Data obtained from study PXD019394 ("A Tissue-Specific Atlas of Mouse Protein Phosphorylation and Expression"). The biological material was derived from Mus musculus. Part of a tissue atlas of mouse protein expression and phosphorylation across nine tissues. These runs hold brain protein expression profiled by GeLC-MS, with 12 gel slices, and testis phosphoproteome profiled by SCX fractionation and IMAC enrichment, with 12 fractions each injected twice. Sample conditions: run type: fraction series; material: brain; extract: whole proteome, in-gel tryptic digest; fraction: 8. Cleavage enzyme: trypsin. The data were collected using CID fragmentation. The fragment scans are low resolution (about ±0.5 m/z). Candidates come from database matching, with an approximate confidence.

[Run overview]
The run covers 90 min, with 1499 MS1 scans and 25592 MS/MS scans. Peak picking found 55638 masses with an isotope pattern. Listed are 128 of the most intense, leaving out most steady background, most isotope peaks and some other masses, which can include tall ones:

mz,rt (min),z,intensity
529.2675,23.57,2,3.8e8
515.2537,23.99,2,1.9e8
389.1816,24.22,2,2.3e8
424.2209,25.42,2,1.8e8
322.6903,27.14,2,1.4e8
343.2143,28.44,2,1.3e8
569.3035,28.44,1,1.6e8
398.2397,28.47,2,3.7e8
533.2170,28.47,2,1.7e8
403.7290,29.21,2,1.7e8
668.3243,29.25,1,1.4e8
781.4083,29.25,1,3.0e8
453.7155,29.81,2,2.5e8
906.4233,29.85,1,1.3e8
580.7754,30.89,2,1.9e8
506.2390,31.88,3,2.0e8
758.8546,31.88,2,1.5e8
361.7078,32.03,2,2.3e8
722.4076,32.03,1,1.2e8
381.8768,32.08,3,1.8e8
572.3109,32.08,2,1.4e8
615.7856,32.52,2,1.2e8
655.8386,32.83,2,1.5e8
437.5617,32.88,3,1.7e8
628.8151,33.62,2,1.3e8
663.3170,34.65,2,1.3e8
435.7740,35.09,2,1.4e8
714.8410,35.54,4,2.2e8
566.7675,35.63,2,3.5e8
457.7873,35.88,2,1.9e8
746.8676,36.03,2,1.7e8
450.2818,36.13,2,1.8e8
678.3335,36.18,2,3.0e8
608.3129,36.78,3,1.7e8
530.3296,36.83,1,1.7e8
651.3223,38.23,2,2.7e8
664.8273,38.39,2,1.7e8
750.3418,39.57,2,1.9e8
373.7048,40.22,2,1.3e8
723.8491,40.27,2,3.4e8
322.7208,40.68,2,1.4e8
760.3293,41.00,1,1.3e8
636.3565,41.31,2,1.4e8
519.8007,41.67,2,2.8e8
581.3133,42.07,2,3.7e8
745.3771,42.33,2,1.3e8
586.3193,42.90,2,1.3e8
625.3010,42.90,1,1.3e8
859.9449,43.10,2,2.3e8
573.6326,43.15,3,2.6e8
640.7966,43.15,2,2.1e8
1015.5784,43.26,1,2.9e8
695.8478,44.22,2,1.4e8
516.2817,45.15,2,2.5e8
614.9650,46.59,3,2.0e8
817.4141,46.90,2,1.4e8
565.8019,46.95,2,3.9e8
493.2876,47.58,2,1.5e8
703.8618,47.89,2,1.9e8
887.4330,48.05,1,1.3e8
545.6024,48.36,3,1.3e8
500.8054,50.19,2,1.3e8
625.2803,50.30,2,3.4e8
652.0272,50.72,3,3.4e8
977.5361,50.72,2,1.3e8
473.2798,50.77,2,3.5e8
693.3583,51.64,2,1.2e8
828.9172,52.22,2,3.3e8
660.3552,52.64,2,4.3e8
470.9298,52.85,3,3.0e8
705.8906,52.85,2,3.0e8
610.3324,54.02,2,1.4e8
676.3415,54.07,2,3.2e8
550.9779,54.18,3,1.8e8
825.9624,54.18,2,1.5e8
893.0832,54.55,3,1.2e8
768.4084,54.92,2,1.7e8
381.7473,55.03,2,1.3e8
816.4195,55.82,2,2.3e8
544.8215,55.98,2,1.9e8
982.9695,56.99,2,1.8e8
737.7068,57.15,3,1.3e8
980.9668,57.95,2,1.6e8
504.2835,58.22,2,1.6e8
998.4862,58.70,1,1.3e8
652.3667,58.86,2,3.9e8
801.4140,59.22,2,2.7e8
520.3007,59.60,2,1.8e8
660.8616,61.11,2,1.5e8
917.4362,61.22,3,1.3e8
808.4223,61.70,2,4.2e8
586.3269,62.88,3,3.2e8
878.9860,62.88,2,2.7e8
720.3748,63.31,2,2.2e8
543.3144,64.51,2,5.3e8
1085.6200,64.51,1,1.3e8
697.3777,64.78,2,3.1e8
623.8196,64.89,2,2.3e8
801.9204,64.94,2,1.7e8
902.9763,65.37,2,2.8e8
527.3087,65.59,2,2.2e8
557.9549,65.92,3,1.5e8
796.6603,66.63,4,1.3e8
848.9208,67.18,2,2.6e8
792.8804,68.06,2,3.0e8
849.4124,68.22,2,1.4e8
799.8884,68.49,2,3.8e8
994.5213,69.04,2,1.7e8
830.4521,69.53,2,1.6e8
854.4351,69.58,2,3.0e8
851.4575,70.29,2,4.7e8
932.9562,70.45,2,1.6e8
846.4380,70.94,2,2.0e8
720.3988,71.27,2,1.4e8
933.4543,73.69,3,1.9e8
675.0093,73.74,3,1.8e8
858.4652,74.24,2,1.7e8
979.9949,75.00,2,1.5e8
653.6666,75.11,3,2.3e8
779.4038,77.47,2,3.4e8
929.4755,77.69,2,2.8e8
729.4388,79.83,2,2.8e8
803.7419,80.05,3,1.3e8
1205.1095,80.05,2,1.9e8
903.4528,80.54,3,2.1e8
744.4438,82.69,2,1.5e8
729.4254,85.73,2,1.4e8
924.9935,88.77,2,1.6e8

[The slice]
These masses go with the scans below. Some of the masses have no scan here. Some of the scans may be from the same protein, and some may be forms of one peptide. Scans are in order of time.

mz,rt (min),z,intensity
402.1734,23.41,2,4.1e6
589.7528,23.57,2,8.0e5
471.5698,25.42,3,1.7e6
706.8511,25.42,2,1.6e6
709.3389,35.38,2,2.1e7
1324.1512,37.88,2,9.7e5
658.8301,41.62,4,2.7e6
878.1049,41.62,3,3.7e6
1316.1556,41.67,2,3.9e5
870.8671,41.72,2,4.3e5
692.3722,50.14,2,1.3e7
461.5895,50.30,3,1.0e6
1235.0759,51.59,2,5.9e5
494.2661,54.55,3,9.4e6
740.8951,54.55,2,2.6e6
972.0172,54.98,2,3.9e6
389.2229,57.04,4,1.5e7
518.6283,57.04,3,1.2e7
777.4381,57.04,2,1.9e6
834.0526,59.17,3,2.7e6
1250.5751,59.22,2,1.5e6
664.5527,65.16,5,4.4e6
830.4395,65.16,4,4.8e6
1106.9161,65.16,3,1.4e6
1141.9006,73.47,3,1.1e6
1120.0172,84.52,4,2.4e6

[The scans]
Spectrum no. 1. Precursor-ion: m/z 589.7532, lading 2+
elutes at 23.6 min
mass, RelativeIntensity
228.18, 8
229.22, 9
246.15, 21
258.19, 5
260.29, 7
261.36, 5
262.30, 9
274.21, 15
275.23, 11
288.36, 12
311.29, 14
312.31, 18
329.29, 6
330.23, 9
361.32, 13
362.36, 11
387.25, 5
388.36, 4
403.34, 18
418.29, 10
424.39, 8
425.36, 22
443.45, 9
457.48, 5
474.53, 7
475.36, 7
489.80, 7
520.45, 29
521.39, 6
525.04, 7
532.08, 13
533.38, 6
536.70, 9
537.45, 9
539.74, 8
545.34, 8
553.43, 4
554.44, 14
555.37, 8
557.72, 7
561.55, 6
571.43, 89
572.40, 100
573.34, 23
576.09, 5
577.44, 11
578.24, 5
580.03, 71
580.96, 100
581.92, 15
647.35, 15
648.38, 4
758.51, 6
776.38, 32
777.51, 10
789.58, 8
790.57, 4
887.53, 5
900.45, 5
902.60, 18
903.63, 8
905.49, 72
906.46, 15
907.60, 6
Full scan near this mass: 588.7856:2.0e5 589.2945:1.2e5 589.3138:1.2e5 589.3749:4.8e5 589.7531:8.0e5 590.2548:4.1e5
Putative peptide: C[+57.0215]LEENN[+0.9840]GVDK (good, 90%); C[+57.0215]LEEN[+0.9840]NGVDK (speculative, 5%)
The site of the modification is ambiguous.
Fragment ions (top candidate):
y2 262.30
y3 361.32
y4 418.29
y5 533.38
y6 647.35
y7 776.38
y8 905.49
b2 274.21
b3 403.34
y8-H2O 887.53
b8-NH3 900.45
a2 246.15
prec-H2O(2+) 580.96
y6+i 648.38
y7+i 777.51
y8+i 906.46

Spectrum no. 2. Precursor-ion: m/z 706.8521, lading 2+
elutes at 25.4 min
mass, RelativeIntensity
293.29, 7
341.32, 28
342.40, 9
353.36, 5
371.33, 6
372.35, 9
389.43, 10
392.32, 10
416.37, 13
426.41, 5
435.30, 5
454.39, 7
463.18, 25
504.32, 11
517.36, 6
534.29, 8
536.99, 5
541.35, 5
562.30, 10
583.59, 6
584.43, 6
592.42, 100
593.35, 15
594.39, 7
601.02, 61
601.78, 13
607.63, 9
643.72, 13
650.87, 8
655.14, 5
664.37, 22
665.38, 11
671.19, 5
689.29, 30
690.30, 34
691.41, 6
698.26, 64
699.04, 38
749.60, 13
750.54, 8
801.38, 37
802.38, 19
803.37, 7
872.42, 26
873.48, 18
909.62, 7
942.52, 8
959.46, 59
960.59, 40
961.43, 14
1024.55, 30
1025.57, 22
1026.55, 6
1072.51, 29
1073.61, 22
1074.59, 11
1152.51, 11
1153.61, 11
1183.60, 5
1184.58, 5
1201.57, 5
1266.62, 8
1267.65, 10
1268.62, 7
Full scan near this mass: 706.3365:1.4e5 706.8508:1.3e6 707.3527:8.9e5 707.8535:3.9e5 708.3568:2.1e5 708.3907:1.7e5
Putative peptide: LVQISAHC[+57.0215]DQNK (firm, 99%)
Fragment ions:
y3 389.43
y4 504.32
y5 664.37
y6 801.38
y7 872.42
y8 959.46
y9 1072.51
y9(2+) 536.99
y10(2+) 601.02
b3 341.32
b4 454.39
b5 541.35
b7 749.60
b8 909.62
b9 1024.55
b10 1152.51
b11 1266.62
y3-H2O 371.33
y6-H2O(2+) 392.32
y8-NH3 942.52
y10-NH3 1183.60
a4 426.41
a6 584.43
prec-H2O(2+) 698.26
y5+i 665.38
b7+i 750.54
y6+i 802.38
y7+i 873.48
y8+i 960.59
b9+i 1025.57
y9+i 1073.61
y10-NH3+i 1184.58

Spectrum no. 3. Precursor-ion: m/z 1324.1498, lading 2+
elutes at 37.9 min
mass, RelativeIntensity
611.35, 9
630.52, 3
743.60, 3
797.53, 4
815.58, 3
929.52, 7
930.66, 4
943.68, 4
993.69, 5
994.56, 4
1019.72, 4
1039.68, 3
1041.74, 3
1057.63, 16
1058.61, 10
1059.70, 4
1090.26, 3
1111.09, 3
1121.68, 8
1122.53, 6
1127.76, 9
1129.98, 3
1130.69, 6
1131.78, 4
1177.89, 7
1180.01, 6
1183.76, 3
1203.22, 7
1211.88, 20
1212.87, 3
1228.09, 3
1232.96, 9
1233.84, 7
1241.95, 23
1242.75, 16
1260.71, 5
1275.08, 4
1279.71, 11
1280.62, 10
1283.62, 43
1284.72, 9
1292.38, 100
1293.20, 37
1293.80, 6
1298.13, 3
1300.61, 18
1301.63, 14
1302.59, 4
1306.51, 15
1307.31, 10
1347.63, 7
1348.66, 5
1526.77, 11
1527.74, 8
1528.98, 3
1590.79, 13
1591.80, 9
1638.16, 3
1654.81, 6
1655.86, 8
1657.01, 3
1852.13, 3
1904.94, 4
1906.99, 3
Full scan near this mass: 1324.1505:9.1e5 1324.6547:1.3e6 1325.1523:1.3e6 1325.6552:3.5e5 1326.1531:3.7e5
Putative peptide: KPYQLIAQDNEPEKPVADSETKM[+15.9949] (firm, 98%)
Fragment ions:
y5 611.35
y10 1121.68
y12 1347.63
y14 1590.79
y21(2+) 1211.88
b5 630.52
b6 743.60
b9 1057.63
b11 1300.61
b13 1526.77
b14 1654.81
b22(2+) 1241.95
b9-H2O 1039.68
b11-NH3 1283.62
b9+i 1058.61
y10+i 1122.53
b11-NH3+i 1284.72
b11+i 1301.63
y12+i 1348.66
b13+i 1527.74
y14+i 1591.80

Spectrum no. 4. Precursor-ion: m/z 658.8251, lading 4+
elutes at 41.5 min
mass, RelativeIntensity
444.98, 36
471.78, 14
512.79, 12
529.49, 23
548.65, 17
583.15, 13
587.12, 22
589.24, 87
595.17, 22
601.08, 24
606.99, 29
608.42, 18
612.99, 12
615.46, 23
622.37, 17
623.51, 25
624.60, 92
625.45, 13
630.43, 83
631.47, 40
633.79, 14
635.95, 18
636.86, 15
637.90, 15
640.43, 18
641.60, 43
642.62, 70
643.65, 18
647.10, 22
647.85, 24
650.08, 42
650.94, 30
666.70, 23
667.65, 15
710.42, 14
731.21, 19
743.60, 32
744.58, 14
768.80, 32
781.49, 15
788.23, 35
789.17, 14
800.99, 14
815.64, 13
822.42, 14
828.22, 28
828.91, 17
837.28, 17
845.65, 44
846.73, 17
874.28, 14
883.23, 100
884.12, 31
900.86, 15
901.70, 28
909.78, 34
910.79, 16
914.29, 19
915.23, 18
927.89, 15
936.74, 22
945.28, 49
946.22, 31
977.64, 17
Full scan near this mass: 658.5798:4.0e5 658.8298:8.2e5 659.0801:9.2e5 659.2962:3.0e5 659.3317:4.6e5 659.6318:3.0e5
Putative peptide: KPYQLIAQDN[+0.9840]EPEKPVADSETKM (fair, 75%); KPYQ[+0.9840]LIAQDNEPEKPVADSETKM (speculative, 5%)
The site of the modification is ambiguous.
Fragment ions (top candidate):
y5 595.17
y6 710.42
y7 781.49
y9 977.64
y14(2+) 788.23
y16(2+) 909.78
y17(2+) 945.28
b5 630.43
b6 743.60
b8(2+) 471.78
b9(2+) 529.49
b5+i 631.47
b6+i 744.58

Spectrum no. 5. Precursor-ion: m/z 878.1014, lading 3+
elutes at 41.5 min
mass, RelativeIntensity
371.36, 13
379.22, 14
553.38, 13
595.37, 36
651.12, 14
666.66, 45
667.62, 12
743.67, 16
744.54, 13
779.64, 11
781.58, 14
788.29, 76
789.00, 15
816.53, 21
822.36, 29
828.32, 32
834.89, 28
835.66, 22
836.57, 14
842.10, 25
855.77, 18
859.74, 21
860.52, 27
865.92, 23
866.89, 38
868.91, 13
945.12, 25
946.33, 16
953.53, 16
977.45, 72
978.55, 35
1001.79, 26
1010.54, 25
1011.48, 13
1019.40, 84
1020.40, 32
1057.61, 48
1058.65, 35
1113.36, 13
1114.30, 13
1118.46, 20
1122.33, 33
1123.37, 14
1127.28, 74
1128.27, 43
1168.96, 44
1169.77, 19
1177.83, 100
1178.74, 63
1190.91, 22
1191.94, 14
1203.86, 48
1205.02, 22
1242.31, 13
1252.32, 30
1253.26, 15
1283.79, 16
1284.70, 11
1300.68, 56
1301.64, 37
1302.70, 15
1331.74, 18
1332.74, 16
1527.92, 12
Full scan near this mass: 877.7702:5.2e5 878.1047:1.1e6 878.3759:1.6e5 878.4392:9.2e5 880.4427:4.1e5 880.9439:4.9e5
Putative peptide: KPYQLIAQDN[+0.9840]EPEKPVADSETKM (fair, 75%); KPYQ[+0.9840]LIAQDNEPEKPVADSETKM (speculative, 10%)
The site of the modification is ambiguous.
Fragment ions (top candidate):
y3 379.22
y5 595.37
y7 781.58
y9 977.45
y10(2+) 553.38
y12 1331.74
y12(2+) 666.66
y14(2+) 788.29
y18(2+) 1001.79
y20(2+) 1122.33
y21(2+) 1203.86
b9 1057.61
b13 1527.92
b14(2+) 828.32
b18(2+) 1019.40
b20(2+) 1127.28
b21(2+) 1177.83
b22(2+) 1242.31
b3-H2O 371.36
b18-H2O(2+) 1010.54
y9+i 978.55
y12+i 1332.74

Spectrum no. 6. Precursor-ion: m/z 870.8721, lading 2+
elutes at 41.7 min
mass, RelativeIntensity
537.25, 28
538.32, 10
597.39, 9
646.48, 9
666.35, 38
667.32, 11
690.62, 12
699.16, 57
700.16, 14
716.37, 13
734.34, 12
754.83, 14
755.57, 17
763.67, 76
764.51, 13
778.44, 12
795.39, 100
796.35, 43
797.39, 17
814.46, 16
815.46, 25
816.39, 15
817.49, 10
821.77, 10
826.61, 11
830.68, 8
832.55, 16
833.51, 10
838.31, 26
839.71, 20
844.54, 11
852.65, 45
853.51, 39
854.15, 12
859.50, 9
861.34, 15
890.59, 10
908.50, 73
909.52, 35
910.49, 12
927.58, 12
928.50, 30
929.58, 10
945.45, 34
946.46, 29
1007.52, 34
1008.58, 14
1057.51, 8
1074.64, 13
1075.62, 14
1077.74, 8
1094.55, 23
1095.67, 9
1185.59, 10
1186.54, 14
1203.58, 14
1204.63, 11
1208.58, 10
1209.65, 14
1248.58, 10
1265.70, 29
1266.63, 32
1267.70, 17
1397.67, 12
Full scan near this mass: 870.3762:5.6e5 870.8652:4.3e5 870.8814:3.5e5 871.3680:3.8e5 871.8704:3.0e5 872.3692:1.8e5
Putative peptide: DVEMGN[+0.9840]SVIEENEM[+15.9949]K (fair, 80%); DVEMGNSVIEENEM[+15.9949]K selected as M+1 (speculative, 5%)
Fragment ions (top candidate):
y4 537.25
y5 666.35
y6 795.39
y7 908.50
y8 1007.52
y9 1094.55
y10 1209.65
y11 1266.63
y12 1397.67
y12(2+) 699.16
b7 734.34
b10 1075.62
y11-H2O 1248.58
b7-H2O 716.37
b8-H2O 815.46
b9-H2O 928.50
b10-H2O 1057.51
b11-H2O 1186.54
y4+i 538.32
y5+i 667.32
y6+i 796.35
y7+i 909.52
b9-H2O+i 929.58
y8+i 1008.58
y9+i 1095.67
y11+i 1267.70

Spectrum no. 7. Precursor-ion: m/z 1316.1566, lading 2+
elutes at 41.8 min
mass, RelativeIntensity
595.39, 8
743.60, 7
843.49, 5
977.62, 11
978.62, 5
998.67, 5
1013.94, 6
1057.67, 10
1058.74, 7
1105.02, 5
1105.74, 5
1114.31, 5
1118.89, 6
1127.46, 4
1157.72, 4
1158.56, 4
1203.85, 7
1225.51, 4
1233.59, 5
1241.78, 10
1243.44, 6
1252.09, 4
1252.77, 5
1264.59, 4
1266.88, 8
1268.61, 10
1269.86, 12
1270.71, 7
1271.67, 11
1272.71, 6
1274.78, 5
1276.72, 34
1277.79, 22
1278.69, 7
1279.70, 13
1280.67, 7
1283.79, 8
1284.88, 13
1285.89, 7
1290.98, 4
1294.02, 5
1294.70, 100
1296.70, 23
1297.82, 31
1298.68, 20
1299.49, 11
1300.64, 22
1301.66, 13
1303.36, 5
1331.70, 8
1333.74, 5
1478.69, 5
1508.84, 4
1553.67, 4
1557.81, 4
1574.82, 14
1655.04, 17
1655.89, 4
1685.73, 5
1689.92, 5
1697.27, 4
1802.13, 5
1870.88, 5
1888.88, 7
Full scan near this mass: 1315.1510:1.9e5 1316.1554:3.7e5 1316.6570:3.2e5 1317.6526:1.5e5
Relative to scan 3, the neutral mass is about 15.99 Da lighter. Recurring here: scan 3's b6, b9, b11, b14 and b22(2+). Shifted by that mass, divided by the ion's charge: that scan's y5 to 595.39, y10 to 1105.74, y12 to 1331.70, y14 to 1574.82, y21(2+) to 1203.85.
Putative peptide: KPYQLIAQDNEPEKPVADSETKM (firm, 99%)
Fragment ions:
y5 595.39
y9 977.62
y10 1105.74
y12 1331.70
y14 1574.82
y15 1689.92
y17 1888.88
y21(2+) 1203.85
y22(2+) 1252.09
b6 743.60
b9 1057.67
b11 1300.64
b14 1655.04
b22(2+) 1241.78
y14-NH3 1557.81
y17-H2O 1870.88
b11-NH3 1283.79
b13-H2O 1508.84
y9+i 978.62
b9+i 1058.74
b11+i 1301.66
b14+i 1655.89

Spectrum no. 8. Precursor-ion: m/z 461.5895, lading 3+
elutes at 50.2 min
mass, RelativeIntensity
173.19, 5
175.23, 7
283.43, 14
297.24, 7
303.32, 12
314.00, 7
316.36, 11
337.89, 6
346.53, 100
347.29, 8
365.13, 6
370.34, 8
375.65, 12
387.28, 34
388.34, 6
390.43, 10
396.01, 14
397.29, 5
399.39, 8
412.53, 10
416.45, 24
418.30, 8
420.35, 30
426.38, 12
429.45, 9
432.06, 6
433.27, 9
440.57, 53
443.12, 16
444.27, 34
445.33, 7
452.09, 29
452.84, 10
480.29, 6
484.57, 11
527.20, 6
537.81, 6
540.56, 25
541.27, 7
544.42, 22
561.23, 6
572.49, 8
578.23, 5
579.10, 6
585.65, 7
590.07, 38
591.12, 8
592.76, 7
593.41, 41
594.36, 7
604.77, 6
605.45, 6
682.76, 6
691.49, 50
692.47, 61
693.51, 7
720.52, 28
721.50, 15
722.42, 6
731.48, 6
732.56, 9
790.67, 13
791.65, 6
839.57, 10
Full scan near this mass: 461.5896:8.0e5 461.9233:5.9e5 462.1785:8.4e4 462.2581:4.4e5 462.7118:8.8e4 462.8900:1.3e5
Putative peptide: HVQDIVFQLQR (firm, 99%)
Fragment ions:
y1 175.23
y2 303.32
y3 416.45
y4 544.42
y5 691.49
y5(2+) 346.53
y6 790.67
y6(2+) 396.01
b4 480.29
b5 593.41
b5(2+) 297.24
b6 692.47
b7 839.57
b7(2+) 420.35
b8(2+) 484.57
y3-NH3 399.39
b5+i 594.36
b6+i 693.51
y6+i 791.65

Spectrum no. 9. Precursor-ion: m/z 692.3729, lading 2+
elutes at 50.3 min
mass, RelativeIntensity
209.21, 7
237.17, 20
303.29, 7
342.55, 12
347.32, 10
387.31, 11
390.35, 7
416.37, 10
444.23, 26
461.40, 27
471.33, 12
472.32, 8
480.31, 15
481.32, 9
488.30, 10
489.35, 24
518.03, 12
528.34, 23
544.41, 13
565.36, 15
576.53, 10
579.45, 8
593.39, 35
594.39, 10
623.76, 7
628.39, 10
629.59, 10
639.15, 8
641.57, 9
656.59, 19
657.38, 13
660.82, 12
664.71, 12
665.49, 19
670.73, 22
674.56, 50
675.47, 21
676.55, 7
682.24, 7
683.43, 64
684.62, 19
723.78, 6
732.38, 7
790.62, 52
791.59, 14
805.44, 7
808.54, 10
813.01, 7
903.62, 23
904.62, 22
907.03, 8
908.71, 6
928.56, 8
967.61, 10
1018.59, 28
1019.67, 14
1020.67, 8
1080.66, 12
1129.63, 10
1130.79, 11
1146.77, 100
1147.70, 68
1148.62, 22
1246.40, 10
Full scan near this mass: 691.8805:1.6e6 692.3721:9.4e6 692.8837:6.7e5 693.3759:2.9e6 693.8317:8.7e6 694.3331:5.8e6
Compared with scan 8, this peptide measures about 0.98 Da heavier. Recurring here: scan 8's y2, y3, y4 and y6.
Putative peptide: HVQ[+0.9840]DIVFQLQR (fair, 65%); HVQDIVFQLQR selected as M+1 (speculative, 15%); HVQDIVFQLQ[+0.9840]R (speculative, 10%); HVQDIVFQ[+0.9840]LQR (speculative, 5%)
Fragment ions (top candidate):
y2 303.29
y3 416.37
y4 544.41
y6 790.62
y7 903.62
y8 1018.59
y9 1147.70
b2 237.17
b4 481.32
b6(2+) 347.32
y9-H2O 1129.63
a2 209.21
prec-H2O(2+) 683.43
y6+i 791.59
y8+i 1019.67
y9+i 1148.62

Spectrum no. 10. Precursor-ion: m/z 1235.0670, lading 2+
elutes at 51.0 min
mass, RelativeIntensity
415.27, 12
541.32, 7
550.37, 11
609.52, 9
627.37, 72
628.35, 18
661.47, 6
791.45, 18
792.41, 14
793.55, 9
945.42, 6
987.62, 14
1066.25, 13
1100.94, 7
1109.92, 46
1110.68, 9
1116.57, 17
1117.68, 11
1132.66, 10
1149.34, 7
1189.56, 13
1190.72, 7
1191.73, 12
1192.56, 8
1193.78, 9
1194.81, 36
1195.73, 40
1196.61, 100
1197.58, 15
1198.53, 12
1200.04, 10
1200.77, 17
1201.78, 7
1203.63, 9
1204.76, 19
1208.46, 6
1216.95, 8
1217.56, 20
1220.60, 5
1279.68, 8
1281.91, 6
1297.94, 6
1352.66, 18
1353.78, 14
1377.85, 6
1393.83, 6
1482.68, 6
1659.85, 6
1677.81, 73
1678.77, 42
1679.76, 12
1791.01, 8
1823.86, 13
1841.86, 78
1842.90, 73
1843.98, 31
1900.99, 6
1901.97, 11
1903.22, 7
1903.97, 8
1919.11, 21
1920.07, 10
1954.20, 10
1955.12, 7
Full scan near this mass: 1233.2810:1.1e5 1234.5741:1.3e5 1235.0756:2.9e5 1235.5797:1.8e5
Putative peptide: HISPDQLPVEYGGTMTDPDGNPK selected as M+1 (good, 90%)
Fragment ions:
y4 415.27
y6 627.37
y11 1132.66
y12 1189.56
y13 1352.66
y16 1677.81
y17 1791.01
y18 1919.11
y20(2+) 1066.25
y21(2+) 1109.92
b5 550.37
b7 791.45
b9 987.62
b10 1116.57
b11 1279.68
b13 1393.83
b17 1841.86
y16-H2O 1659.85
y18-H2O 1900.99
y18-NH3 1901.97
b6-NH3 661.47
b17-H2O 1823.86
y6+i 628.35
b10+i 1117.68
y12+i 1190.72
y13+i 1353.78
y16+i 1678.77
b17+i 1842.90
y18+i 1920.07

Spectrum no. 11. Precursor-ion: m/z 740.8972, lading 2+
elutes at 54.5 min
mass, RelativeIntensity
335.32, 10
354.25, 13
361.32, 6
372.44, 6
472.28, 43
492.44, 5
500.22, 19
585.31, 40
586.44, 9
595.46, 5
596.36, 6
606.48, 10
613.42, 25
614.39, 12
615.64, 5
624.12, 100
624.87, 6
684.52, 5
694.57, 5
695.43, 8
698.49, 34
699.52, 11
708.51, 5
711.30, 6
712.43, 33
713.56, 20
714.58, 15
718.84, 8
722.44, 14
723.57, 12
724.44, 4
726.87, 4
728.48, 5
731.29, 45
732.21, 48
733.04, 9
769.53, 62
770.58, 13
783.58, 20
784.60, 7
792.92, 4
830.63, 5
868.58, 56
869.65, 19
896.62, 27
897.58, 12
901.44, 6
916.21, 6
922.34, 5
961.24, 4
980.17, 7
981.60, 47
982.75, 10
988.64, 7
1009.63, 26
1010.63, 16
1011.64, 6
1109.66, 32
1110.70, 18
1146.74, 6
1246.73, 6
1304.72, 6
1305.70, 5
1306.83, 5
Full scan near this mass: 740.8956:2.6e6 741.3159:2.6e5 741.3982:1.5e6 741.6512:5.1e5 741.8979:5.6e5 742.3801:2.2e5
Putative peptide: SFHQLVALLHC[+57.0215]R (firm, 99%)
Fragment ions:
y2 335.32
y3 472.28
y4 585.31
y5 698.49
y6 769.53
y7 868.58
y8 981.60
y9 1109.66
y10 1246.73
y10(2+) 624.12
b4 500.22
b5 613.42
b6 712.43
b7 783.58
b8 896.62
b9 1009.63
b10 1146.74
b11 1306.83
b3-H2O 354.25
b5-H2O 595.46
b5-NH3 596.36
b6-H2O 694.57
b6-NH3 695.43
a6 684.52
prec-H2O(2+) 732.21
y4+i 586.44
b5+i 614.39
y5+i 699.52
y6+i 770.58
b7+i 784.60
y7+i 869.65
b8+i 897.58
y8+i 982.75
b9+i 1010.63
y9+i 1110.70

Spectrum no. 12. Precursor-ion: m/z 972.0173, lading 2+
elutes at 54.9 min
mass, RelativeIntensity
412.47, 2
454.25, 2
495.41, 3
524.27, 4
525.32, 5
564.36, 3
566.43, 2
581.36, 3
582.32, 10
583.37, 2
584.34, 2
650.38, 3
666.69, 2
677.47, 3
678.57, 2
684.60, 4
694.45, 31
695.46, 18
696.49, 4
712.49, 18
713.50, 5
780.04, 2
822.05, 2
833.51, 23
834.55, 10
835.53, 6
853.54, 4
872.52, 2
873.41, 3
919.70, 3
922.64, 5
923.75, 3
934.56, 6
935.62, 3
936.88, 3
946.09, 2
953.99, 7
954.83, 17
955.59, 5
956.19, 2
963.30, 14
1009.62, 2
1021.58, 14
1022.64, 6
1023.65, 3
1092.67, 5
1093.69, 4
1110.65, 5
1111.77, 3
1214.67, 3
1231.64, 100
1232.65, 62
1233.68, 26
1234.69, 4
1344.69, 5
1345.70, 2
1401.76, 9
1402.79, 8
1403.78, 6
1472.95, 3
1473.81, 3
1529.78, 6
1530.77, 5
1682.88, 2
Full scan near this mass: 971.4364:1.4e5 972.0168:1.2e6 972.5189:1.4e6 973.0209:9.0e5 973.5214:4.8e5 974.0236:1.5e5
Putative peptide: QATLGAGLPISTPC[+71.0371]TTVNK (fair, 70%)
Fragment ions:
y7 833.51
y8 934.56
y9 1021.58
y11 1231.64
y12 1344.69
y13 1401.76
y14 1472.95
y15 1529.78
y16(2+) 822.05
y17(2+) 872.52
b8 712.49
b10 922.64
b11 1009.62
b12 1110.65
b17 1682.88
y11-NH3 1214.67
b5-NH3 454.25
b6-H2O 524.27
b6-NH3 525.32
b7-H2O 581.36
b7-NH3 582.32
b8-H2O 694.45
b12-H2O 1092.67
a8 684.60
prec-H2O(2+) 963.30
b7-NH3+i 583.37
b8+i 713.50
y7+i 834.55
b10+i 923.75
y8+i 935.62
y9+i 1022.64
b12+i 1111.77
y11+i 1232.65
y12+i 1345.70
y13+i 1402.79
y14+i 1473.81
y15+i 1530.77

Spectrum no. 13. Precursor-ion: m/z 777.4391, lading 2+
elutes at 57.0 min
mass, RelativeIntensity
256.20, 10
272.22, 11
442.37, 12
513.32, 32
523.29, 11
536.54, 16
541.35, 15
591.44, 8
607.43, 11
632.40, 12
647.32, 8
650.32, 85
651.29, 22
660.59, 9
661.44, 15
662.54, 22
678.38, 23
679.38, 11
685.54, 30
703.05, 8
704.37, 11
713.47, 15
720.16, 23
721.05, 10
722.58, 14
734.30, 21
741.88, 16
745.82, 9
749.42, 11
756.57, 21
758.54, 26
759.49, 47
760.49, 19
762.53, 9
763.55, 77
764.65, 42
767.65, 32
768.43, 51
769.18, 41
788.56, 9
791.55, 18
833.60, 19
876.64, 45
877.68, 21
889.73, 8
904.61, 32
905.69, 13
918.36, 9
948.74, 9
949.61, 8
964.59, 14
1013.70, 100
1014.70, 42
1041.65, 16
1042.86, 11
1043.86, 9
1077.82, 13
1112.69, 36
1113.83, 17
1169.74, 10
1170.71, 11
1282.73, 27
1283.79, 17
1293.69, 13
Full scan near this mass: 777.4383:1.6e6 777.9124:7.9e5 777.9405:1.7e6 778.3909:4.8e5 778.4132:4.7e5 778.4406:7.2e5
Putative peptide: PSAWVHLLHQLPR (firm, 99%)
Fragment ions:
y2 272.22
y4 513.32
y5 650.32
y6 763.55
y7 876.64
y8 1013.70
y9 1112.69
y11(2+) 685.54
b3 256.20
b4 442.37
b5 541.35
b6 678.38
b7 791.55
b8 904.61
b9 1041.65
b10 1169.74
b11 1282.73
y5-H2O 632.40
b5-H2O 523.29
prec-H2O(2+) 768.43
y5+i 651.29
b6+i 679.38
y6+i 764.65
y7+i 877.68
b8+i 905.69
y8+i 1014.70
y9+i 1113.83
b11+i 1283.79

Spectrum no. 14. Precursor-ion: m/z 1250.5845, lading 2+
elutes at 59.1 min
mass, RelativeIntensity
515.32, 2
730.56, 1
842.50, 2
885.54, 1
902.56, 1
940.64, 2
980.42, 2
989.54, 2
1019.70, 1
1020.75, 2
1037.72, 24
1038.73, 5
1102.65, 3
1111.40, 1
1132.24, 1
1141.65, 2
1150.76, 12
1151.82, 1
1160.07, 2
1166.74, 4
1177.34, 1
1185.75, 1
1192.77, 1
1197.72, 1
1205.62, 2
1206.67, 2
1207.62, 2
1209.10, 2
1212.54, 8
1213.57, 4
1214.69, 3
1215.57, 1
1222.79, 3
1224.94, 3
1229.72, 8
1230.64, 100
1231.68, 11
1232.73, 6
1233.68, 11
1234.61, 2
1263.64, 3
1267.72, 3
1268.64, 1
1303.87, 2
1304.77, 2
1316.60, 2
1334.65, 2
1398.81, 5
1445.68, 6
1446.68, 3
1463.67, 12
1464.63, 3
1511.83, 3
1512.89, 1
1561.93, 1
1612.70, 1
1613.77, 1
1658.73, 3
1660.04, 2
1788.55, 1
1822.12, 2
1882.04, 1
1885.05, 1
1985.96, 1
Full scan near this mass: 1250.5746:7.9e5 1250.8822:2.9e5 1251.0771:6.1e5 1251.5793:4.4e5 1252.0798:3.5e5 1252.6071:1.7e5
Putative peptide: AEPEDHYFLMTEPPLNTPENR (good, 90%)
Fragment ions:
y4 515.32
y8 940.64
y9 1037.72
y10 1166.74
y11 1267.72
y12 1398.81
y13 1511.83
y15 1822.12
y19(2+) 1150.76
b7 842.50
b8 989.54
b9 1102.65
b10 1233.68
b11 1334.65
b12 1463.67
b12-H2O 1445.68
y9+i 1038.73
b10+i 1234.61
y11+i 1268.64
b12-H2O+i 1446.68
b12+i 1464.63
y13+i 1512.89

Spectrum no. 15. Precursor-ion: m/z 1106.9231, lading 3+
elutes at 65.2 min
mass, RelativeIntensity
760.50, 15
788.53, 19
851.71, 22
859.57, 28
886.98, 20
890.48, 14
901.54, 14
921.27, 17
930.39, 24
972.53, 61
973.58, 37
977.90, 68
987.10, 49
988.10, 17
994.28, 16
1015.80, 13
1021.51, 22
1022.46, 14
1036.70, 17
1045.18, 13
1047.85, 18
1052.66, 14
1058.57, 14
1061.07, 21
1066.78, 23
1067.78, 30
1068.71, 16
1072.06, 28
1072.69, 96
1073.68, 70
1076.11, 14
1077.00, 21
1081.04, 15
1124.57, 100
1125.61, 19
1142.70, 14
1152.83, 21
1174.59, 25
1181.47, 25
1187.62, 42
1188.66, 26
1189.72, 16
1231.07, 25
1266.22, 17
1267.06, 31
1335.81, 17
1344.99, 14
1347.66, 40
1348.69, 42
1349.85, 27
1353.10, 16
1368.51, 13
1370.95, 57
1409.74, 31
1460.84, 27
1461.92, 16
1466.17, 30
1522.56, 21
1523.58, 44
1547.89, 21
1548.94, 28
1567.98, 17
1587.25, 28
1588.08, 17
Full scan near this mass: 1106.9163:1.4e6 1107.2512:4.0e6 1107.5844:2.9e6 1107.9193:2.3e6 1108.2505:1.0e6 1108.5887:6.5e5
Putative peptide: IVVHMAHALKPGEFGLASIC[+57.0215]N[+0.9840]GGGGASALLIEK (good, 95%)
Fragment ions:
y9 901.54
y11 1015.80
y12 1072.69
y13 1187.62
y14 1347.66
y15 1460.84
y16 1547.89
y24(2+) 1174.59
y25(2+) 1231.07
y26(2+) 1266.22
y27(3+) 890.48
b7 788.53
b8 859.57
b9 972.53
b18(2+) 930.39
b20(2+) 1066.78
b21(2+) 1124.57
b22(2+) 1152.83
b23(2+) 1181.47
b28(2+) 1353.10
b30(2+) 1466.17
b31(2+) 1522.56
b32(2+) 1587.25
b18-H2O(2+) 921.27
b30(3+) or b19-H2O(2+) 977.90
b9+i 973.58
y12+i 1073.68
y13+i 1188.66
y14+i 1348.69
y15+i 1461.92

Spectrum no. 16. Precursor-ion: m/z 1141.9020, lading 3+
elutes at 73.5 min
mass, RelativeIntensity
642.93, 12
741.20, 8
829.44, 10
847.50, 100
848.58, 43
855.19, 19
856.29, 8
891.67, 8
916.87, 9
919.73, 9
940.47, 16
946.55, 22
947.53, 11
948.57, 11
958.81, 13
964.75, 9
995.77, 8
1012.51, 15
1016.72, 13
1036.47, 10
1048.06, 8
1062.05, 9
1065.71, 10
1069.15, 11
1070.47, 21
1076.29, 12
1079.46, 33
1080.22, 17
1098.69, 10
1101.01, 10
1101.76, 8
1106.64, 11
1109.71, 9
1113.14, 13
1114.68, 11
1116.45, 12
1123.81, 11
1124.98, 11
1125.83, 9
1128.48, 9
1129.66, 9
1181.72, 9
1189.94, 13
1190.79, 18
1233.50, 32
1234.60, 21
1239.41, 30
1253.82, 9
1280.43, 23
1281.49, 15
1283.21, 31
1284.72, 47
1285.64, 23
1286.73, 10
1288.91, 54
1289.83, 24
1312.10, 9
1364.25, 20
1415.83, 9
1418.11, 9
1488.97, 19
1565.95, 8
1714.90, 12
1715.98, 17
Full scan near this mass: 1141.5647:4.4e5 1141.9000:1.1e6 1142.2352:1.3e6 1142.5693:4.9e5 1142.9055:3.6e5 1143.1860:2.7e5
Putative peptide: AASAFFTYVSLN[+0.9840]QEGKPMPVPQLVPETEDEK (speculative, 35%); AASAFFTYVSLNQEGKPMPVPQLVPETEDEK selected as M+1 (speculative, 20%); AASAFFTYVSLNQ[+0.9840]EGKPMPVPQLVPETEDEK (speculative, 15%); AASAFFTYVSLNQEGKPMPVPQ[+0.9840]LVPETEDEK (speculative, 5%)
Fragment ions (top candidate):
y7 847.50
y8 946.55
y11 1284.72
y11(2+) 642.93
y13(2+) 741.20
y15(2+) 855.19
y19(2+) 1076.29
y22(2+) 1233.50
y23(2+) 1283.21
y26(2+) 1488.97
b16 1715.98
b23(2+) 1239.41
b24(2+) 1288.91
y7-H2O 829.44
b9-H2O 940.47
b24-H2O(2+) 1280.43
b29-H2O(2+) 1565.95
y7+i 848.58
y11+i 1285.64

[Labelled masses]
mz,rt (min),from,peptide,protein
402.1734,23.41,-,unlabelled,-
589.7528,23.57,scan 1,C[+57.0215]LEENN[+0.9840]GVDK (site uncertain),Slc1a3 (or a close relative)
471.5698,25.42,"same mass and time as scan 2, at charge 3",LVQISAHC[+57.0215]DQNK,Arhgap1
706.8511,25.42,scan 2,LVQISAHC[+57.0215]DQNK,Arhgap1
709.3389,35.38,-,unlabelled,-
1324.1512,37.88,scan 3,KPYQLIAQDNEPEKPVADSETKM[+15.9949],Slc1a3
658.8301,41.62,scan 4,KPYQLIAQDN[+0.9840]EPEKPVADSETKM (uncertain),"Slc1a3, if the peptide is right"
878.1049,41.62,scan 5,KPYQLIAQDN[+0.9840]EPEKPVADSETKM (site uncertain),Slc1a3
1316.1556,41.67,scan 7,KPYQLIAQDNEPEKPVADSETKM,Slc1a3
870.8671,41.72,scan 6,DVEMGN[+0.9840]SVIEENEM[+15.9949]K (modification uncertain),Slc1a3
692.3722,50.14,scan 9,HVQ[+0.9840]DIVFQLQR (modification uncertain),Pick1
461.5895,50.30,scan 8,HVQDIVFQLQR,Pick1
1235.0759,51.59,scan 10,HISPDQLPVEYGGTMTDPDGNPK selected as M+1,Sec14l2
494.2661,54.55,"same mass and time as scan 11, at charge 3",SFHQLVALLHC[+57.0215]R,Ttyh1
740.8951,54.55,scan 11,SFHQLVALLHC[+57.0215]R,Ttyh1
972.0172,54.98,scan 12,QATLGAGLPISTPC[+71.0371]TTVNK (uncertain),"Acat1, if the peptide is right"
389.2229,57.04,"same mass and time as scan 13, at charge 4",PSAWVHLLHQLPR,Ttyh1
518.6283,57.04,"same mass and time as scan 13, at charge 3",PSAWVHLLHQLPR,Ttyh1
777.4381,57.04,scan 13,PSAWVHLLHQLPR,Ttyh1
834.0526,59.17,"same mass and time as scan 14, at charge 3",AEPEDHYFLMTEPPLNTPENR,Actr3b
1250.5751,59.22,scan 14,AEPEDHYFLMTEPPLNTPENR,Actr3b
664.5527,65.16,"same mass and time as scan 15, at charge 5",IVVHMAHALKPGEFGLASIC[+57.0215]N[+0.9840]GGGGASALLIEK,Acat1
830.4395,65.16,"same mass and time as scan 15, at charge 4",IVVHMAHALKPGEFGLASIC[+57.0215]N[+0.9840]GGGGASALLIEK,Acat1
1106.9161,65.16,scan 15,IVVHMAHALKPGEFGLASIC[+57.0215]N[+0.9840]GGGGASALLIEK,Acat1
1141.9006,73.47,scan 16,AASAFFTYVSLN[+0.9840]QEGKPMPVPQLVPETEDEK (only a guess),"Acot7, if the peptide is right"
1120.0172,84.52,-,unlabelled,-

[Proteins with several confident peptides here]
- Scans 1, 3, 5, 6 and 7: 3 peptides of Excitatory amino acid transporter 1 (Slc1a3, P56564). These scans cover residues 375-384 and 506-543 of its 543 residues. 1 of the peptides could also come from a close relative. Scan 4 may belong here too.
- Scans 11 and 13: 2 peptides of Protein tweety homolog 1 (Ttyh1, Q9D3A9). These scans cover residues 9-21 and 360-371 of its 450 residues.